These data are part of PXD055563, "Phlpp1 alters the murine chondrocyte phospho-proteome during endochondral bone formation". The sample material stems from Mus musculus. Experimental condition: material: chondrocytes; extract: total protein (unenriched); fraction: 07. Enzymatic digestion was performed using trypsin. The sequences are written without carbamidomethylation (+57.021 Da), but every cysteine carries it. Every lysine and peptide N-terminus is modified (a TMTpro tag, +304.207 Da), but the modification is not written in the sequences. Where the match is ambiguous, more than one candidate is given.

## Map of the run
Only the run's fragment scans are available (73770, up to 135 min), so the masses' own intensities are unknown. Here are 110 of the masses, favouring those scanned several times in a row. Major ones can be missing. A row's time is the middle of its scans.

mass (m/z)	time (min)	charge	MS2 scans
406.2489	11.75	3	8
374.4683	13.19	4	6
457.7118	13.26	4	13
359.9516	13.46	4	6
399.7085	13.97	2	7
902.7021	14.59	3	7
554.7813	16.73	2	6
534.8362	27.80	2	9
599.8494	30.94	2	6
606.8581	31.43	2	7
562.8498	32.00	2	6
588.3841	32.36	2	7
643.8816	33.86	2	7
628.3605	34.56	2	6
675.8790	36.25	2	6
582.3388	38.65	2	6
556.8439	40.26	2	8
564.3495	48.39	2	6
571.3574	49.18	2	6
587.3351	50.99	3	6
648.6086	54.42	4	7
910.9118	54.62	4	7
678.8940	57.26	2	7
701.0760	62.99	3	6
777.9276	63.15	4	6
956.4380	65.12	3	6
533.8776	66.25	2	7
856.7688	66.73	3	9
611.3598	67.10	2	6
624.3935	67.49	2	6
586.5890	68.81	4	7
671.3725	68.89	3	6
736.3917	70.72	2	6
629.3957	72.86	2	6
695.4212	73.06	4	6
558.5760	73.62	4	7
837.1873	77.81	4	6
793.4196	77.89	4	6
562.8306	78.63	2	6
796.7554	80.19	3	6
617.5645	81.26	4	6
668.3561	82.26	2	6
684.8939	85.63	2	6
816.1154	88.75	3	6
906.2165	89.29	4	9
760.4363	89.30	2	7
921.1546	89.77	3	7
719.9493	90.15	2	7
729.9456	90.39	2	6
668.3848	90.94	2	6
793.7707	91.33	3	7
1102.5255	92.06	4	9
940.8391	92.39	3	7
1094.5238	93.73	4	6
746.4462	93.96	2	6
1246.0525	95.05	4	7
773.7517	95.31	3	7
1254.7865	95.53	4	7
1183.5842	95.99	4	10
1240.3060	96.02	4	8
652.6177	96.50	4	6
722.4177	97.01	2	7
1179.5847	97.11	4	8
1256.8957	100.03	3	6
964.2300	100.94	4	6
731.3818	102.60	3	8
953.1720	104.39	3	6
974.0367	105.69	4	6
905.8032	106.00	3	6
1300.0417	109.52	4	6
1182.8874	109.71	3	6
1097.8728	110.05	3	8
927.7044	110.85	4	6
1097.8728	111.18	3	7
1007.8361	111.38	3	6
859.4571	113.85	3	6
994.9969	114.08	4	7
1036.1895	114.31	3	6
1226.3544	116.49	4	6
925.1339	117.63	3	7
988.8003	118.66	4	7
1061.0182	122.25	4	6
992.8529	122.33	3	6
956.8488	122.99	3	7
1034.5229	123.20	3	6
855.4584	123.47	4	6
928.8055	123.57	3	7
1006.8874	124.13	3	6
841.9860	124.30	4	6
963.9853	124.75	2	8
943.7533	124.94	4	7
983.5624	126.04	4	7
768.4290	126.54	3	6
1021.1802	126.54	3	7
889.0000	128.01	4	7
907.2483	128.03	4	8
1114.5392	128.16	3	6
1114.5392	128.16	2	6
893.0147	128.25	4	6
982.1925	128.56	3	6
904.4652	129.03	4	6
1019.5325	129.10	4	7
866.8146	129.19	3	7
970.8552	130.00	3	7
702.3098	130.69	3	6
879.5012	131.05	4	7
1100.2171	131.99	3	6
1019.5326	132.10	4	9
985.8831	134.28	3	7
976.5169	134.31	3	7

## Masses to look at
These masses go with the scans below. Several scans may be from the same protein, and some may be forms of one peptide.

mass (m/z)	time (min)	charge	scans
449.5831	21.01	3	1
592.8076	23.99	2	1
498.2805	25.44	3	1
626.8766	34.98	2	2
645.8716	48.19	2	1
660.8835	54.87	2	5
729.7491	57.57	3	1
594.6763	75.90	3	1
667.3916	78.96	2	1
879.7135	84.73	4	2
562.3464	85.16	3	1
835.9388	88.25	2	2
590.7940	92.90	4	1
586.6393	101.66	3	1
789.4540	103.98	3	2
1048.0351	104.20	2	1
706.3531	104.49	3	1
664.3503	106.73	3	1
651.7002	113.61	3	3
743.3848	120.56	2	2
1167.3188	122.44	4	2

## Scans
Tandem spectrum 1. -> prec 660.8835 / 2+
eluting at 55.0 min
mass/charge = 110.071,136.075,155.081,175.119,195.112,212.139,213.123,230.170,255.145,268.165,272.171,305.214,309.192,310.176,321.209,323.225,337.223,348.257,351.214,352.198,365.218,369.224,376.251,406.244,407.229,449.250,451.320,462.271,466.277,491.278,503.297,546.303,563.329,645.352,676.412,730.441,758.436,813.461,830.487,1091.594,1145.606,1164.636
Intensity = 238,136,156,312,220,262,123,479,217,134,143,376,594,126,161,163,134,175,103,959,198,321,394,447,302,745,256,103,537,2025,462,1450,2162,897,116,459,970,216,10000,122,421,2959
Top candidate: ADPGIPPPPR
Certainty: secure, 99%
Peak assignments: y1 (175.119), y2 (272.171), y3 (369.224), y4 (466.277), y5 (563.329), y6 (676.412), y8 (830.487), b1 (376.251), b2 (491.278), b4 (645.352), b5 (758.436), y2-17 (255.145), y3-18 (351.214), y3-17 (352.198), y4-17 (449.250), y5-17 (546.303), y8-17 (813.461), a1 (348.257), a5 (730.441), internal PG (155.081), internal PP (195.112), internal PGI (268.165), internal PGIP (365.218), internal PGIPP (462.271), intact tag (305.214)

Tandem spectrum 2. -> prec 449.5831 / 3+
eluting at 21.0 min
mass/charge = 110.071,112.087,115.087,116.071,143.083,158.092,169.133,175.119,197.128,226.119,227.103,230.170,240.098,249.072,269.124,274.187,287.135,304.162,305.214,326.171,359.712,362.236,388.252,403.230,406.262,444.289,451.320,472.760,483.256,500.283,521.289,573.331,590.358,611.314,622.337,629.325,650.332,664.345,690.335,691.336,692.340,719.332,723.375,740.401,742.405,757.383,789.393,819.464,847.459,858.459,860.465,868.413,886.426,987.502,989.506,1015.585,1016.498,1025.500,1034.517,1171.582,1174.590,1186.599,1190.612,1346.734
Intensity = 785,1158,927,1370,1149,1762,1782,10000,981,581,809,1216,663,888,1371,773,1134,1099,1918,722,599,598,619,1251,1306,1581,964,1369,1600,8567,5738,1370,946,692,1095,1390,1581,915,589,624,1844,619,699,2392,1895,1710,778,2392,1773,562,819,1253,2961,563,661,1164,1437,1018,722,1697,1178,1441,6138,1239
Top candidate: REQEPVER
Certainty: secure, 99%
Peak assignments: y1 (175.119), y2 (304.162), y3 (403.230), y4 (500.283), y5 (629.325), y6 (757.383), y7 (886.426), b2 (590.358), b3^2 (359.712), b4 (847.459), b5^2 (472.760), y1-17 (158.092), y2-17 (287.135), y4-17 (483.256), y5-18 (611.314), y7-18 (868.413), b2-17 (573.331), a4 (819.464), parent (1346.734), internal EPV (326.171), R-17 immonium (112.087), intact tag (305.214)

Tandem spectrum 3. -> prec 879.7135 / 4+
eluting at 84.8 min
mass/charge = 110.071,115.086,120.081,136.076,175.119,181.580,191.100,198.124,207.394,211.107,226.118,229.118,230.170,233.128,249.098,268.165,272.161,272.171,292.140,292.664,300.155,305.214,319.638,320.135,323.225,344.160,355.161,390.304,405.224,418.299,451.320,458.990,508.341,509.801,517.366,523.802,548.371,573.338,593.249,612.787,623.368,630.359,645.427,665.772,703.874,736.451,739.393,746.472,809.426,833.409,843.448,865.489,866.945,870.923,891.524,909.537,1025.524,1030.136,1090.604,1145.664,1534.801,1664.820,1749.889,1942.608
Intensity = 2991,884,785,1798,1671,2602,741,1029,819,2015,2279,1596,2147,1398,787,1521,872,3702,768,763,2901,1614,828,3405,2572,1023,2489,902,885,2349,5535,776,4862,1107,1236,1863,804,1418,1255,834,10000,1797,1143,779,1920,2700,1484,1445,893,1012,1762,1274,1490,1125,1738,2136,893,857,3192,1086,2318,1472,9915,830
Top candidate: IVQTYHVNM[+15.9949]AGTNPYTTITPQEIN[+0.9840]GK
Certainty: secure, 99%
Peak assignments: y1 (451.320), y2 (508.341), y3 (623.368), y4 (736.451), y5 (865.489), y7 (1090.604), b1 (418.299), b2 (517.366), b3 (645.427), b4 (746.472), b5 (909.537), b6^2 (523.802), b7 (1145.664), b7^2 (573.338), b8^2 (630.359), b9^2 (703.874), b10^2 (739.393), b11 (1534.801), b13 (1749.889), b5-18 (891.524), b12-18^2 (809.426), a1 (390.304), internal PQ-28 (198.124), internal PQ (226.118), internal IN[+0.9840] (229.118), internal PQE (355.161), H immonium (110.071), Y immonium (136.076), intact tag (305.214)

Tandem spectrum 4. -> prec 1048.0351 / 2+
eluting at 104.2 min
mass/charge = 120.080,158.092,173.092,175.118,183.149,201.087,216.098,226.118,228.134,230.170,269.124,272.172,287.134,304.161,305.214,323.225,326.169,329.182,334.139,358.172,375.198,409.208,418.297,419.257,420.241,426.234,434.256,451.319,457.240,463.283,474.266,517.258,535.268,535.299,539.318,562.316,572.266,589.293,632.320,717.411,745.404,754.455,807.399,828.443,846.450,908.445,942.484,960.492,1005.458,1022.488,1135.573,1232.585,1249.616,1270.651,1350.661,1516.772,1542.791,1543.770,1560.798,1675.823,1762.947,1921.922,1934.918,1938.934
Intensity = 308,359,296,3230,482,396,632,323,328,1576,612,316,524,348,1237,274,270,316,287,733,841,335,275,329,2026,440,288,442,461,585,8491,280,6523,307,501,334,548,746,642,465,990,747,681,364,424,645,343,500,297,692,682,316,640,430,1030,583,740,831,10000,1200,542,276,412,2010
Top candidate: DDPLTNLNTAFDVAER
Certainty: secure, 99%
Peak assignments: y1 (175.118), y2 (304.161), y3 (375.198), y4 (474.266), y5 (589.293), y7 (807.399), y8 (908.445), y9 (1022.488), y10 (1135.573), y11 (1249.616), y12 (1350.661), y14 (1560.798), y15 (1675.823), b1 (420.241), b2 (535.268), b3 (632.320), b4 (745.404), b5 (846.450), b6 (960.492), y1-17 (158.092), y2-17 (287.134), y3-17 (358.172), y4-17 (457.240), y5-17 (572.266), y9-17 (1005.458), y11-17 (1232.585), y14-18 (1542.791), y14-17 (1543.770), b2-18 (517.258), b5-18 (828.443), b6-18 (942.484), b9-18 (1270.651), a4 (717.411), internal TA (173.092), internal AE (201.087), internal TN (216.098), internal NL (228.134), internal DPL (326.169), internal LTN (329.182), internal AFD (334.139), internal PLTN (426.234), internal PLTNL (539.318), F immonium (120.080), intact tag (305.214)

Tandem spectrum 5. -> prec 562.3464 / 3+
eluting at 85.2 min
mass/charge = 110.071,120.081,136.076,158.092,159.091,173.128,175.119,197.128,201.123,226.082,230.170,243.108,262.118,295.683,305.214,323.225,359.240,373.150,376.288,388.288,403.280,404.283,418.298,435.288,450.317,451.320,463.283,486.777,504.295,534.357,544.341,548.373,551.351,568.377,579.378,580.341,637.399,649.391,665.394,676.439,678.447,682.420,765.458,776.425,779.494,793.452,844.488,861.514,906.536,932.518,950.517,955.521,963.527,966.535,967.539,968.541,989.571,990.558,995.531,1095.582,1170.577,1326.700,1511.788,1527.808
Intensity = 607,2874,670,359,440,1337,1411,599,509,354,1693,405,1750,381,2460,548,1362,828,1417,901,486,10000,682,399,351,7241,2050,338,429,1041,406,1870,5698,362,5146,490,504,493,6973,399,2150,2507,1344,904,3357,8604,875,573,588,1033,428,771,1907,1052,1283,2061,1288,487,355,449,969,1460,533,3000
Top candidate: VFNQITVQK
Certainty: secure, 99%
Peak assignments: y1 (451.320), y2 (579.378), y3 (678.447), y4 (779.494), b1 (404.283), b2 (551.351), b3 (665.394), b4 (793.452), b5 (906.536), b4-17 (776.425), b6-18 (989.571), b6-17 (990.558), a1 (376.288), a3 (637.399), a4 (765.458), internal TV-28 (173.128), internal TV (201.123), internal NQ (243.108), internal FN (262.118), F immonium (120.081), intact tag (305.214)
Further peaks fit a co-eluting peptide: ERYPTFIDALR (3+), giving y1 (175.119), y3 (359.240), y8 (932.518), y9 (1095.582), b8 (1326.700)

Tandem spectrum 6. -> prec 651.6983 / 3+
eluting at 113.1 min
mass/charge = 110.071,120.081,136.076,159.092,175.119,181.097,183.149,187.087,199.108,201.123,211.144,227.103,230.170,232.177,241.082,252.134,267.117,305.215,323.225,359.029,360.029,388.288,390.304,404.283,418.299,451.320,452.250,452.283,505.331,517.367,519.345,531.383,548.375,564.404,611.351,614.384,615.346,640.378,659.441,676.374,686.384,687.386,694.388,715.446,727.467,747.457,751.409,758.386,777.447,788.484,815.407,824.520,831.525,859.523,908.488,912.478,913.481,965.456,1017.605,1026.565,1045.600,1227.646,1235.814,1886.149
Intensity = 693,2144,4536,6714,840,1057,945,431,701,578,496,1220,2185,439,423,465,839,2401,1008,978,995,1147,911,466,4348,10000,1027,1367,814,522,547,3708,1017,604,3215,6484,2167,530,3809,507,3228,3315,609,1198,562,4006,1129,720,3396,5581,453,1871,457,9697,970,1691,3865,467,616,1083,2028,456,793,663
Top candidate: LLQEAWMYYK
Certainty: secure, 99%
Peak assignments: y1 (451.320), y2 (614.384), y3 (777.447), y4 (908.488), b1 (418.299), b2 (531.383), b3 (659.441), b4 (788.484), b5 (859.523), b6 (1045.600), a1 (390.304), a5 (831.525), a6 (1017.605), Y immonium (136.076), W immonium (159.092), intact tag (305.215)

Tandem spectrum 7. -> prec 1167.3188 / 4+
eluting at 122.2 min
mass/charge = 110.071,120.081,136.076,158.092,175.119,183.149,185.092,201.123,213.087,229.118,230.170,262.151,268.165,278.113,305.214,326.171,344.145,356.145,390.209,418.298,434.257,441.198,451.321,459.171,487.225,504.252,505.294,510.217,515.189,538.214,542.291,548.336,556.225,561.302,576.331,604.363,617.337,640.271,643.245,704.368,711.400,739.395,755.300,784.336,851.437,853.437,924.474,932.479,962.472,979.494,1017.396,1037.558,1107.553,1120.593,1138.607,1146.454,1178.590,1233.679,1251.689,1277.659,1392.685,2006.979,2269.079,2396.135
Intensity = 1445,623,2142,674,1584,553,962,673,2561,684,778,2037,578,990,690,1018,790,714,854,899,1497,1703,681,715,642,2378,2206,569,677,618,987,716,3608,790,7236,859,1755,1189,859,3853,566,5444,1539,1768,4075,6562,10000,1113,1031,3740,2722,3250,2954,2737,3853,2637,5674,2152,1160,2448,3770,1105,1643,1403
Top candidate: EAAYNAITLPEEFHDFDQPLPDLDDIDVAQQFSLNQSR
Certainty: secure, 99%
Peak assignments: y1 (175.119), y2 (262.151), y3 (390.209), y4 (504.252), y5 (617.337), y6 (704.368), y7 (851.437), y8 (979.494), y9 (1107.553), y10 (1178.590), y11 (1277.659), y12 (1392.685), b1 (434.257), b2 (505.294), b3 (576.331), b4 (739.395), b5 (853.437), b6 (924.474), b7 (1037.558), b8 (1138.607), b9 (1251.689), b18 (2396.135), y1-17 (158.092), y4-17 (487.225), y8-17 (962.472), b8-18 (1120.593), b9-18 (1233.679), a3 (548.336), a4 (711.400), internal PD-28 (185.092), internal SL (201.123), internal PD (213.087), internal DL (229.118), internal YN (278.113), internal LPD (326.171), internal DLD (344.145), internal PEE (356.145), internal PDLD (441.198), internal DLDD (459.171), internal HDFD (515.189), internal PDLDD (556.225), internal PEEFH (640.271), internal PEEFHD (755.300), H immonium (110.071), F immonium (120.081), Y immonium (136.076), intact tag (305.214)

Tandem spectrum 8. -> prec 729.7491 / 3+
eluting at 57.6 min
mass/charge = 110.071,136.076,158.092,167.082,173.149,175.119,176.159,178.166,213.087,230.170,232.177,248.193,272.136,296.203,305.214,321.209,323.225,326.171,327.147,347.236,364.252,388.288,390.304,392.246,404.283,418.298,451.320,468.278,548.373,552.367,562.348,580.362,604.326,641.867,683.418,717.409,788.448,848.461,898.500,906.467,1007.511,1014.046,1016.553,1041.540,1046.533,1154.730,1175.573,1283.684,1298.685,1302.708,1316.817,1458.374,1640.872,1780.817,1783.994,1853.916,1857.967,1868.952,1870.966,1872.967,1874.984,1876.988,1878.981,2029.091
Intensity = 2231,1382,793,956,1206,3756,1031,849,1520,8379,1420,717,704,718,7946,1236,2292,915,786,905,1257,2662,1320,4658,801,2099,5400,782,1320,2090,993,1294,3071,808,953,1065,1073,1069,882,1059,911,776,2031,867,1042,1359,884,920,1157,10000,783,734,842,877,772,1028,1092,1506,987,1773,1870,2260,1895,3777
Top candidate: SPDLAEEEKEK
Certainty: secure, 99%
Peak assignments: y1 (451.320), y2 (580.362), y10^2 (898.500), b1 (392.246), b3 (604.326), b4 (717.409), b5 (788.448), b7 (1046.533), b8 (1175.573), y2-18 (562.348), a1 (364.252), intact tag (305.214)

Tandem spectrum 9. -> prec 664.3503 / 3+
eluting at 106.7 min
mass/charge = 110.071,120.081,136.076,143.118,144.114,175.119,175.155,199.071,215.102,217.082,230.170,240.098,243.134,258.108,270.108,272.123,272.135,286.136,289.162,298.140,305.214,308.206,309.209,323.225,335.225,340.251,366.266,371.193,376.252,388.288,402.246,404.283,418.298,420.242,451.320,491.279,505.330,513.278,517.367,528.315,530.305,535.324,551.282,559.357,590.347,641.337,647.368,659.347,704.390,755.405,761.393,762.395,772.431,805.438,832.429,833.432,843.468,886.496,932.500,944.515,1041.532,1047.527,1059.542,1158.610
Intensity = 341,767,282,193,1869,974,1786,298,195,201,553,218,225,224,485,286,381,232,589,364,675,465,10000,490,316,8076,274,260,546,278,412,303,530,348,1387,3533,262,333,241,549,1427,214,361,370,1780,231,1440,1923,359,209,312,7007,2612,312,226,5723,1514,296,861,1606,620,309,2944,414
Top candidate: ADVGDAVDTALEQLNR
Certainty: secure, 99%
Peak assignments: y1 (175.119), y2 (289.162), y3 (402.246), y4 (530.305), y5 (659.347), y6 (772.431), y7 (843.468), y8 (944.515), y9 (1059.542), y10 (1158.610), b1 (376.252), b2 (491.279), b3 (590.347), b4 (647.368), b5 (762.395), b6 (833.432), b7 (932.500), b8 (1047.527), y2-17 (272.135), y4-17 (513.278), y5-18 (641.337), y6-17 (755.405), y9-18 (1041.532), a6 (805.438), internal DT-18 (199.071), internal DV (215.102), internal DT (217.082), internal EQ-18 (240.098), internal LE (243.134), internal EQ (258.108), internal DVG (272.123), internal LEQ (371.193), intact tag (305.214)

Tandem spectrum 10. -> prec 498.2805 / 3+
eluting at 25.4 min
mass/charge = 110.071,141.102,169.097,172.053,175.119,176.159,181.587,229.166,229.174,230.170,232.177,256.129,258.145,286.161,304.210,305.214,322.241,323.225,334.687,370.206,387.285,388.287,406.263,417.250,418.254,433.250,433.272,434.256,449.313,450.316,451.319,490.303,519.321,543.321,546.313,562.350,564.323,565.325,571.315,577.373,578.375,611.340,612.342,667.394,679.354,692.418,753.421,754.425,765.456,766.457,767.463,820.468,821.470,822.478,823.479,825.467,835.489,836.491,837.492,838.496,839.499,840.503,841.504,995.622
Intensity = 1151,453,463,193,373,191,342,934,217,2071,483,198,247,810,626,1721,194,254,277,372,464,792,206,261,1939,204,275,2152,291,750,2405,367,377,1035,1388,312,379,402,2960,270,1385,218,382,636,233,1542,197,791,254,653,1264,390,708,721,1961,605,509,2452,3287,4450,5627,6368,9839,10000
Top candidate: EHPASSEK
Certainty: secure, 99%
Peak assignments: y1 (451.319), y3 (667.394), y4 (754.425), y5 (825.467), b1 (434.256), b2 (571.315), b2^2 (286.161), b3^2 (334.687), b4^2 (370.206), y2-18 (562.350), a1 (406.263), a2 (543.321), H immonium (110.071), intact tag (305.214)

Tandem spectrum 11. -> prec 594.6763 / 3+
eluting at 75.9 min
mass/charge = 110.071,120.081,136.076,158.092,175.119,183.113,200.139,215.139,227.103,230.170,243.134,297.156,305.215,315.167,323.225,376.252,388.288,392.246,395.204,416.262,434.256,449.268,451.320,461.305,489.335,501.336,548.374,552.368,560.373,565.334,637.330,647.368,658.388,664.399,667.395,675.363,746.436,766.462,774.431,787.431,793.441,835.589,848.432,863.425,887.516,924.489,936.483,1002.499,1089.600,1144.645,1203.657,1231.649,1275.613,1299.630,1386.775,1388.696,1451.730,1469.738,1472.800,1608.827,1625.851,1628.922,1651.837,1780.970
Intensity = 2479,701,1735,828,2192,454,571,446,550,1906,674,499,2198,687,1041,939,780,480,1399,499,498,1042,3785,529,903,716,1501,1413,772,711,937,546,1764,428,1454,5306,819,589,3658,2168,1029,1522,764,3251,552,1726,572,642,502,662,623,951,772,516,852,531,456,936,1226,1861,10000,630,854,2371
Top candidate: SGPEVLEVDTK
Certainty: secure, 99%
Peak assignments: y1 (451.320), y2 (552.368), y3 (667.395), y4 (766.462), b1 (392.246), b2 (449.268), b4 (675.363), b5 (774.431), b6 (887.516), a4 (647.368), a5 (746.436), intact tag (305.215)

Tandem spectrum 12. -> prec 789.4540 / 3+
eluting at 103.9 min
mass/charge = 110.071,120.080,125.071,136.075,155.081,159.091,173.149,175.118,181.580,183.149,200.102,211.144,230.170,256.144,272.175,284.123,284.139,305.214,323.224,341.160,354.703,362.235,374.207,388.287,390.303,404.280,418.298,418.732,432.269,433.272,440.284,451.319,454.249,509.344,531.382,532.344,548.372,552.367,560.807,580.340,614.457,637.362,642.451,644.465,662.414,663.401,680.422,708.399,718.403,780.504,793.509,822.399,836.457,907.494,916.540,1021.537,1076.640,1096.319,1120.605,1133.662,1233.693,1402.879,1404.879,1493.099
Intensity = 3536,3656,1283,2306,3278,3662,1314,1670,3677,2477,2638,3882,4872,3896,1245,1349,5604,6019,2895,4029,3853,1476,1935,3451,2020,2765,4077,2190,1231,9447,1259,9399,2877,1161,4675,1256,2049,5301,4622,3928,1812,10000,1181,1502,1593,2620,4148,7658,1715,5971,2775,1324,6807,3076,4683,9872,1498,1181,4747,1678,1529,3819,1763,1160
Top candidate: QFGAQANVIGPWIQTK
Certainty: secure, 99%
Peak assignments: y1 (451.319), y2 (552.367), y3 (680.422), y4 (793.509), y6 (1076.640), y7 (1133.662), b1 (433.272), b2 (580.340), b3 (637.362), b4 (708.399), b5 (836.457), b6 (907.494), b7 (1021.537), b8 (1120.605), b9 (1233.693), y3-18 (662.414), y3-17 (663.401), internal GP (155.081), internal AQ (200.102), internal PW-28 (256.144), internal PW (284.139), internal GPW (341.160), F immonium (120.080), W immonium (159.091), intact tag (305.214)

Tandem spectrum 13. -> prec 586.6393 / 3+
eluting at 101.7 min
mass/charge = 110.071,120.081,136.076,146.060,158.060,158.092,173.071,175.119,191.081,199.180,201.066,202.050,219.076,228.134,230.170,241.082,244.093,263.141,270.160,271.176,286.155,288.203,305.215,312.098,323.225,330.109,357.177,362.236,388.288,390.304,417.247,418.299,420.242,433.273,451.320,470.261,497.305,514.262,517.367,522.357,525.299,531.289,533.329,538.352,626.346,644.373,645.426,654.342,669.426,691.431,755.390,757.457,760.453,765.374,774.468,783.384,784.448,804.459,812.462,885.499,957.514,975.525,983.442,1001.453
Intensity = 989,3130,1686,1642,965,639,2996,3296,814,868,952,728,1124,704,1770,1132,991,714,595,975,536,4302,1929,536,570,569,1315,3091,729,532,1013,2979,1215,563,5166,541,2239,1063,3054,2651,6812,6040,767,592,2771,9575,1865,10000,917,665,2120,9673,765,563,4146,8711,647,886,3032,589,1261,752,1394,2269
Top candidate: GYEEW[+31.9898]LLNEIR
Certainty: probable, 90%
Peak assignments: y1 (175.119), y2 (288.203), y3 (417.247), y4 (531.289), y5 (644.373), y6 (757.457), y7 (975.525), b1 (362.236), b2 (525.299), b3 (654.342), b4 (783.384), b5 (1001.453), y1-17 (158.092), y2-17 (271.176), y4-17 (514.262), y7-18 (957.514), b4-18 (765.374), b5-18 (983.442), a2 (497.305), a3 (626.346), a4 (755.390), internal LN (228.134), internal NE (244.093), internal LNE (357.177), internal LLNE (470.261), Y immonium (136.076), intact tag (305.215)

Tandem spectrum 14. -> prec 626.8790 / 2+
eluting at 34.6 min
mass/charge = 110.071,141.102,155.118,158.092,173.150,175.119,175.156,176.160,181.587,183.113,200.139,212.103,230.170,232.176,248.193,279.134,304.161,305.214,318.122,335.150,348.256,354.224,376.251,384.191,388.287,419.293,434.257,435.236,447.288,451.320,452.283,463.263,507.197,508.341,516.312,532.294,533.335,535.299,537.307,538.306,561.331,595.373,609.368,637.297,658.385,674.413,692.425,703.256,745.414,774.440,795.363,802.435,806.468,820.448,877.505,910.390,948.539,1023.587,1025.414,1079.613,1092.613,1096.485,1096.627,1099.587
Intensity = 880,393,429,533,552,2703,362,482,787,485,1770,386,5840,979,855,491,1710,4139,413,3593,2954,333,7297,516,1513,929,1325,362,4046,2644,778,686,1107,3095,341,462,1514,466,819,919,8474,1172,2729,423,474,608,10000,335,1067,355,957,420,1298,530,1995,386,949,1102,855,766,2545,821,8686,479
Top candidate: AANPSGK
Certainty: secure, 99%
Peak assignments: y1 (451.320), y2 (508.341), y3 (595.373), y4 (692.425), y5 (806.468), y6 (877.505), b1 (376.251), b2 (447.288), b3 (561.331), b4 (658.385), b5 (745.414), b6 (802.435), y4-18 (674.413), a1 (348.256), a2 (419.293), a3 (533.335), a6 (774.440), internal NP (212.103), intact tag (305.214)

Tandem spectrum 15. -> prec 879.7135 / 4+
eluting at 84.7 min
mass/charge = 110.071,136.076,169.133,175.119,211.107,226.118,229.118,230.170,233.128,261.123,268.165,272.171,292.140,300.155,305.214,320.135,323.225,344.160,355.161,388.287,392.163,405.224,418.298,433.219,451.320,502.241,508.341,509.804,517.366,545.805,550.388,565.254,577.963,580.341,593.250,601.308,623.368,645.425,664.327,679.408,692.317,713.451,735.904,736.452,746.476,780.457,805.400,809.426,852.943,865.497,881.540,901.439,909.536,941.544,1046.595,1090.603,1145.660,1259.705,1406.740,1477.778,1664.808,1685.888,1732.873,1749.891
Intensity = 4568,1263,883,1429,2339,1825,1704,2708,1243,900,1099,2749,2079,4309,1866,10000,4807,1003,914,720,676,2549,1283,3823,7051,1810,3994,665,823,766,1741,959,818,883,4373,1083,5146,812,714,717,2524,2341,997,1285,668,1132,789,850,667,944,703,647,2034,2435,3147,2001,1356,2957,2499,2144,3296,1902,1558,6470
Same precursor as scan 3 and at about the same time. The peaks in common include that scan's b7, b13, y1, y2, y3, y4, y5 and y7.
Top candidate: IVQTYHVNM[+15.9949]AGTNPYTTITPQEIN[+0.9840]GK
Certainty: secure, 99%
Peak assignments: y1 (451.320), y2 (508.341), y3 (623.368), y4 (736.452), y5 (865.497), y7 (1090.603), y7^2 (545.805), b1 (418.298), b2 (517.366), b3 (645.425), b4 (746.476), b5 (909.536), b6 (1046.595), b7 (1145.660), b8 (1259.705), b9 (1406.740), b10 (1477.778), b13 (1749.891), b12-18^2 (809.426), b13-64 (1685.888), b13-17 (1732.873), a5 (881.540), internal PQE (355.161), H immonium (110.071), Y immonium (136.076), intact tag (305.214)

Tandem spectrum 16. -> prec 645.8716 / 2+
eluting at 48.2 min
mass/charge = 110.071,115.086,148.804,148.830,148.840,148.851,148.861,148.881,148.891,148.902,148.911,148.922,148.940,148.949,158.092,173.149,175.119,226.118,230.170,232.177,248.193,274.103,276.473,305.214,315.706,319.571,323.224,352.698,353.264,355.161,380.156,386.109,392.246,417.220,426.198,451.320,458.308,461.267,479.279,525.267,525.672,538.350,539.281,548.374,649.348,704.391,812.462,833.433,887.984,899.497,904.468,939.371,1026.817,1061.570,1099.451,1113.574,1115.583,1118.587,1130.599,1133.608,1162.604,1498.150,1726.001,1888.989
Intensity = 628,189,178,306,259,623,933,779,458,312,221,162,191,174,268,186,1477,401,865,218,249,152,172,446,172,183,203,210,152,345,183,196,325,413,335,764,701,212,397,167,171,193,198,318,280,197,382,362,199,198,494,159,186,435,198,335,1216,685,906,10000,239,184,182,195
Top candidate: SSPQEAVLR
Certainty: secure, 99%
Peak assignments: y1 (175.119), y4 (458.308), y7 (812.462), y8 (899.497), b1 (392.246), b2 (479.279), b4 (704.391), b5 (833.433), b6 (904.468), y1-17 (158.092), b2-18 (461.267), intact tag (305.214)

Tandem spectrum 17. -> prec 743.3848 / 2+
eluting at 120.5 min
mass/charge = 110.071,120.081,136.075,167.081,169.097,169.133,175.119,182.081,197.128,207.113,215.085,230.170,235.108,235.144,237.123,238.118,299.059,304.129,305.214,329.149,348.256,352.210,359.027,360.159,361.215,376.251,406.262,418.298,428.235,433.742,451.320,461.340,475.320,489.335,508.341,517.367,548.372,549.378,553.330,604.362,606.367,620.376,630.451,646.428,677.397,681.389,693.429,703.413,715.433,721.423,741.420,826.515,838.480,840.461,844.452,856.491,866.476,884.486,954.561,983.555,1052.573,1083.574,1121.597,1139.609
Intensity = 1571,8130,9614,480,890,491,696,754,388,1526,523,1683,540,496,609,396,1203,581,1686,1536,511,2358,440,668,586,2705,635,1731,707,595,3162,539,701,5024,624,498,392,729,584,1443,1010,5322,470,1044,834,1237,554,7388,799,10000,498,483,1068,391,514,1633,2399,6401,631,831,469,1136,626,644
Top candidate: AIMTYVSSFY
Certainty: secure, 99%
Peak assignments: y1 (182.081), y2 (329.149), b1 (376.251), b2 (489.335), b3 (620.376), b4 (721.423), b5 (884.486), b6 (983.555), b4-18 (703.413), b5-18 (866.476), b7-18 (1052.573), b8-18 (1139.609), a1 (348.256), a2 (461.340), a4 (693.429), a5 (856.491), internal SF-28 (207.113), internal SF (235.108), F immonium (120.081), Y immonium (136.075), intact tag (305.214)

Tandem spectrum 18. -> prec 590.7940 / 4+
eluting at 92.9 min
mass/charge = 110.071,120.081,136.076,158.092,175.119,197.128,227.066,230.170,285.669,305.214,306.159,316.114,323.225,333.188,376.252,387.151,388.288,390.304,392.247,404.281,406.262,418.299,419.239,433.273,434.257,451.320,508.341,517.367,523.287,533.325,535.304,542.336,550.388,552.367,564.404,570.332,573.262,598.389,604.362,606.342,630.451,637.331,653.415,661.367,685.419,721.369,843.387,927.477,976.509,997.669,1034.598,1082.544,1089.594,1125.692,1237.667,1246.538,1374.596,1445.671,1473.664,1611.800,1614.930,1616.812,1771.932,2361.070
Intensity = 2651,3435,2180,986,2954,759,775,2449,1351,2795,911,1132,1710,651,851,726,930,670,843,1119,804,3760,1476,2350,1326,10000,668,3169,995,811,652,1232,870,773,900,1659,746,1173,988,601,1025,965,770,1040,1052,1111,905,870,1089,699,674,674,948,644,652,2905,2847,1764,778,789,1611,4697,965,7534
Top candidate: ETADTDTADQVMASFK and a sodium ion in place of a proton (+21.982 Da), position not fixed by the fragments
Certainty: probable, 90%
Peak assignments: y1 (451.320), y2 (598.389), y3 (685.419), b1 (434.257), b2 (535.304), b3 (606.342), b4 (721.369), b9 (1246.538), b10 (1374.596), b11 (1473.664), a1 (406.262), a11 (1445.671), F immonium (120.081), intact tag (305.214)

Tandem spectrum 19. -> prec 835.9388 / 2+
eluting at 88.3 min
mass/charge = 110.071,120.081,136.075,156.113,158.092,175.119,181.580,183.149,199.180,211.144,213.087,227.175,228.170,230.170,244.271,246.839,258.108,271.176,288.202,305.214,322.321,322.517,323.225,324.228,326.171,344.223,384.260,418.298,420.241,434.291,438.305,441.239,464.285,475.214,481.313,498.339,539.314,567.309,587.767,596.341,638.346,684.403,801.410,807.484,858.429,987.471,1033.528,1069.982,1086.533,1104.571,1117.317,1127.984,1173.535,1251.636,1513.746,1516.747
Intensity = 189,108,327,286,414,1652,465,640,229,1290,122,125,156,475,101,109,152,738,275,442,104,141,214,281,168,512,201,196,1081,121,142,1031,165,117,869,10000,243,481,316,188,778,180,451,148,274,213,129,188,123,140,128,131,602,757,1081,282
Top candidate: DFAYGEADPLIR
Certainty: secure, 99%
Peak assignments: y1 (175.119), y2 (288.202), y4 (498.339), y6 (684.403), y9 (1033.528), y10 (1104.571), y11 (1251.636), b1 (420.241), b2 (567.309), b3 (638.346), b4 (801.410), b5 (858.429), b6 (987.471), b8 (1173.535), y1-17 (158.092), y2-17 (271.176), y3-17 (384.260), y4-17 (481.313), y5-17 (596.341), a2 (539.314), internal PL-28 (183.149), internal LI-28 (199.180), internal PL (211.144), internal DP (213.087), internal LI (227.175), internal GEA (258.108), internal PLI (324.228), internal DPL (326.171), F immonium (120.081), Y immonium (136.075), intact tag (305.214)

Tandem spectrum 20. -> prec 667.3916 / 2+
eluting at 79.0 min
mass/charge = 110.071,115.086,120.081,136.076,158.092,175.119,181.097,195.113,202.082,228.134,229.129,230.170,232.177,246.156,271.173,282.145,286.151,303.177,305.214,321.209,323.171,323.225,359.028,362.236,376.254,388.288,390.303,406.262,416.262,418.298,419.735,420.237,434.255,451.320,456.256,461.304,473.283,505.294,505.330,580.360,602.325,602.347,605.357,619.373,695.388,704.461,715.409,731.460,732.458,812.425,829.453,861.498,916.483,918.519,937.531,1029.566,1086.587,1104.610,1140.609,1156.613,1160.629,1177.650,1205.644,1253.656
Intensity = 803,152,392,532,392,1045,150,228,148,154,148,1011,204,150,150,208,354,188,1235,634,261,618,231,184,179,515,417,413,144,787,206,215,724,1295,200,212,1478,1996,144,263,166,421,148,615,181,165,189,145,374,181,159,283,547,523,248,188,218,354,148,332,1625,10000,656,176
Top candidate: LSNLEGLGAR
Certainty: secure, 99%
Peak assignments: y1 (175.119), y2 (246.156), y3 (303.177), y4 (416.262), y5 (473.283), y6 (602.325), y7 (715.409), y8 (829.453), y9 (916.483), b1 (418.298), b2 (505.330), b3 (619.373), b4 (732.458), b5 (861.498), b6 (918.519), y1-17 (158.092), y2-17 (229.129), y3-17 (286.151), y5-17 (456.256), y8-17 (812.425), b3-17 (602.347), a1 (390.303), a4 (704.461), internal GLG (228.134), intact tag (305.214)

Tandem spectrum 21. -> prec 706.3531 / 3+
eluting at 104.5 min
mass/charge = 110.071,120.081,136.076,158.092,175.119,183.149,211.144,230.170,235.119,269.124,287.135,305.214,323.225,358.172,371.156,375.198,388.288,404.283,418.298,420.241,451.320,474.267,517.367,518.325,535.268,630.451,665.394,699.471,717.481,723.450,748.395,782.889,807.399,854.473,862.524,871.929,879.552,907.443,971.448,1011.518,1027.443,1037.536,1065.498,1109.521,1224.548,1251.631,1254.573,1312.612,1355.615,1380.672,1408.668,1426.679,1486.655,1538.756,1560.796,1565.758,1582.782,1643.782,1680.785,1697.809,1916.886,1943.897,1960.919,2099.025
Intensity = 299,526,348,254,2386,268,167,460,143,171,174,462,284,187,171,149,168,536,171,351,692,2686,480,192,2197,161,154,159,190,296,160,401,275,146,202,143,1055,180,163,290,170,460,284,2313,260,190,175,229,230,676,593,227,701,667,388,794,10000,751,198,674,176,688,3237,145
Top candidate: DDPLTNLNTAFDVAER plus a sodium ion in place of a proton (+21.982 Da), site not determined
Certainty: uncertain, 40%
Peak assignments: y1 (175.119), y3 (375.198), y4 (474.267), y14 (1582.782), y15 (1697.809), b1 (420.241), b2 (535.268), b12 (1643.782), y1-17 (158.092), y2-17 (287.135), y3-17 (358.172), y9-17 (1027.443), y11-17 (1254.573), y12-17 (1355.615), y14-17 (1565.758), y14-18^2 (782.889), y15-17 (1680.785), internal PL-28 (183.149), internal PL (211.144), F immonium (120.081), intact tag (305.214)

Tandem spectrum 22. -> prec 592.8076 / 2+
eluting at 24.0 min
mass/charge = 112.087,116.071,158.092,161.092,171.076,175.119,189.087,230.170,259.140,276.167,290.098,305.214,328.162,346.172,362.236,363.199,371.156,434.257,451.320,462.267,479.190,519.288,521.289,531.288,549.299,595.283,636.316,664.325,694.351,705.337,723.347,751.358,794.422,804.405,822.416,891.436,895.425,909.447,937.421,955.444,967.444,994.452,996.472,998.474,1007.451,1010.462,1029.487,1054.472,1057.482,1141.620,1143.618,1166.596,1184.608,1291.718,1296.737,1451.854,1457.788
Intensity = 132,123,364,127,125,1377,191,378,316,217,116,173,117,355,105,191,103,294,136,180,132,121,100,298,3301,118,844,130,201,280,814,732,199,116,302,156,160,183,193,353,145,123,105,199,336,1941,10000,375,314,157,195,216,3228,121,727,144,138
Top candidate: ESDSVSTR
Certainty: secure, 99%
Peak assignments: y1 (175.119), y2 (276.167), y3 (363.199), y4 (462.267), y5 (549.299), y6 (664.325), y7 (751.358), b1 (434.257), b2 (521.289), b3 (636.316), b4 (723.347), b5 (822.416), b6 (909.447), y1-17 (158.092), y2-17 (259.140), y3-17 (346.172), y5-18 (531.288), b4-18 (705.337), b5-18 (804.405), b6-18 (891.436), a5 (794.422), parent (1184.608), internal SDS (290.098), R-17 immonium (112.087), intact tag (305.214)

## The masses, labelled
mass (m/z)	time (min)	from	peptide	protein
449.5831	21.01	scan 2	REQEPVER	Dido1
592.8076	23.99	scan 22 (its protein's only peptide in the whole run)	ESDSVSTR	Akap9 (rests on one peptide)
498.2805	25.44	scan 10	EHPASSEK	Dido1
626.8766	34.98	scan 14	AANPSGK	Dido1
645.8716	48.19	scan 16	SSPQEAVLR	Tm7sf3
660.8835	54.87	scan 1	ADPGIPPPPR	Eps8
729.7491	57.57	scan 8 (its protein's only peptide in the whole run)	SPDLAEEEKEK	Mphosph8 (rests on one peptide)
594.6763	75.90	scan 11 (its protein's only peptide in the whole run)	SGPEVLEVDTK	Setd2 (rests on one peptide)
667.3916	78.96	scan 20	LSNLEGLGAR	Hexosyltransferase (Q80TE1)
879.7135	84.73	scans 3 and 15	IVQTYHVNM[+15.9949]AGTNPYTTITPQEIN[+0.9840]GK	Actn1
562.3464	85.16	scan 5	VFNQITVQK	Eps8
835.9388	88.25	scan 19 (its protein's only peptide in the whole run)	DFAYGEADPLIR	Ttll12 (rests on one peptide)
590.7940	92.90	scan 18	ETADTDTADQVMASFK with a sodium ion in place of a proton (+21.982 Da) (unlocalised)	Actn1
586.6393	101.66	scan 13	GYEEW[+31.9898]LLNEIR	Actn1 (or a close relative)
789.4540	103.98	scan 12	QFGAQANVIGPWIQTK	Actn1
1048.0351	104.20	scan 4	DDPLTNLNTAFDVAER	Actn1
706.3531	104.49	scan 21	DDPLTNLNTAFDVAER plus a sodium ion in place of a proton (+21.982 Da), site not determined (only a guess)	Actn1, if the peptide is right
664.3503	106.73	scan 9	ADVGDAVDTALEQLNR	Hexosyltransferase (Q80TE1)
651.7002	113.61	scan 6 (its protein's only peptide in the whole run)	LLQEAWMYYK	Kcnn4 (rests on one peptide)
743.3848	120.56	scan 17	AIMTYVSSFY	Actn1 (or a close relative)
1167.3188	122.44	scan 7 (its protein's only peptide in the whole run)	EAAYNAITLPEEFHDFDQPLPDLDDIDVAQQFSLNQSR	Rad21 (rests on one peptide)

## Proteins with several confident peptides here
- Scans 1 and 5: 2 peptides of Epidermal growth factor receptor kinase substrate 8 (Eps8, Q08509). These scans cover residues 205-214 and 772-780 of its 821 residues.
- Scans 2, 10 and 14: 3 peptides of Death-inducer obliterator 1 (Dido1, Q8C9B9). These scans cover residues 131-138, 169-176 and 370-376 of its 2256 residues.
- Scans 3, 4, 12, 13, 15, 17 and 18: 6 peptides of Alpha-actinin-1 (Actn1, Q7TPR4). These scans cover residues 199-214, 237-246, 377-387, 578-603, 634-649 and 819-834 of its 892 residues. 2 of the peptides could also come from a close relative. Scan 21 may belong here too.
- Scans 9 and 20: 2 peptides of Hexosyltransferase (mKIAA1402, Q80TE1). These scans cover residues 416-431 and 758-767 of its 783 residues.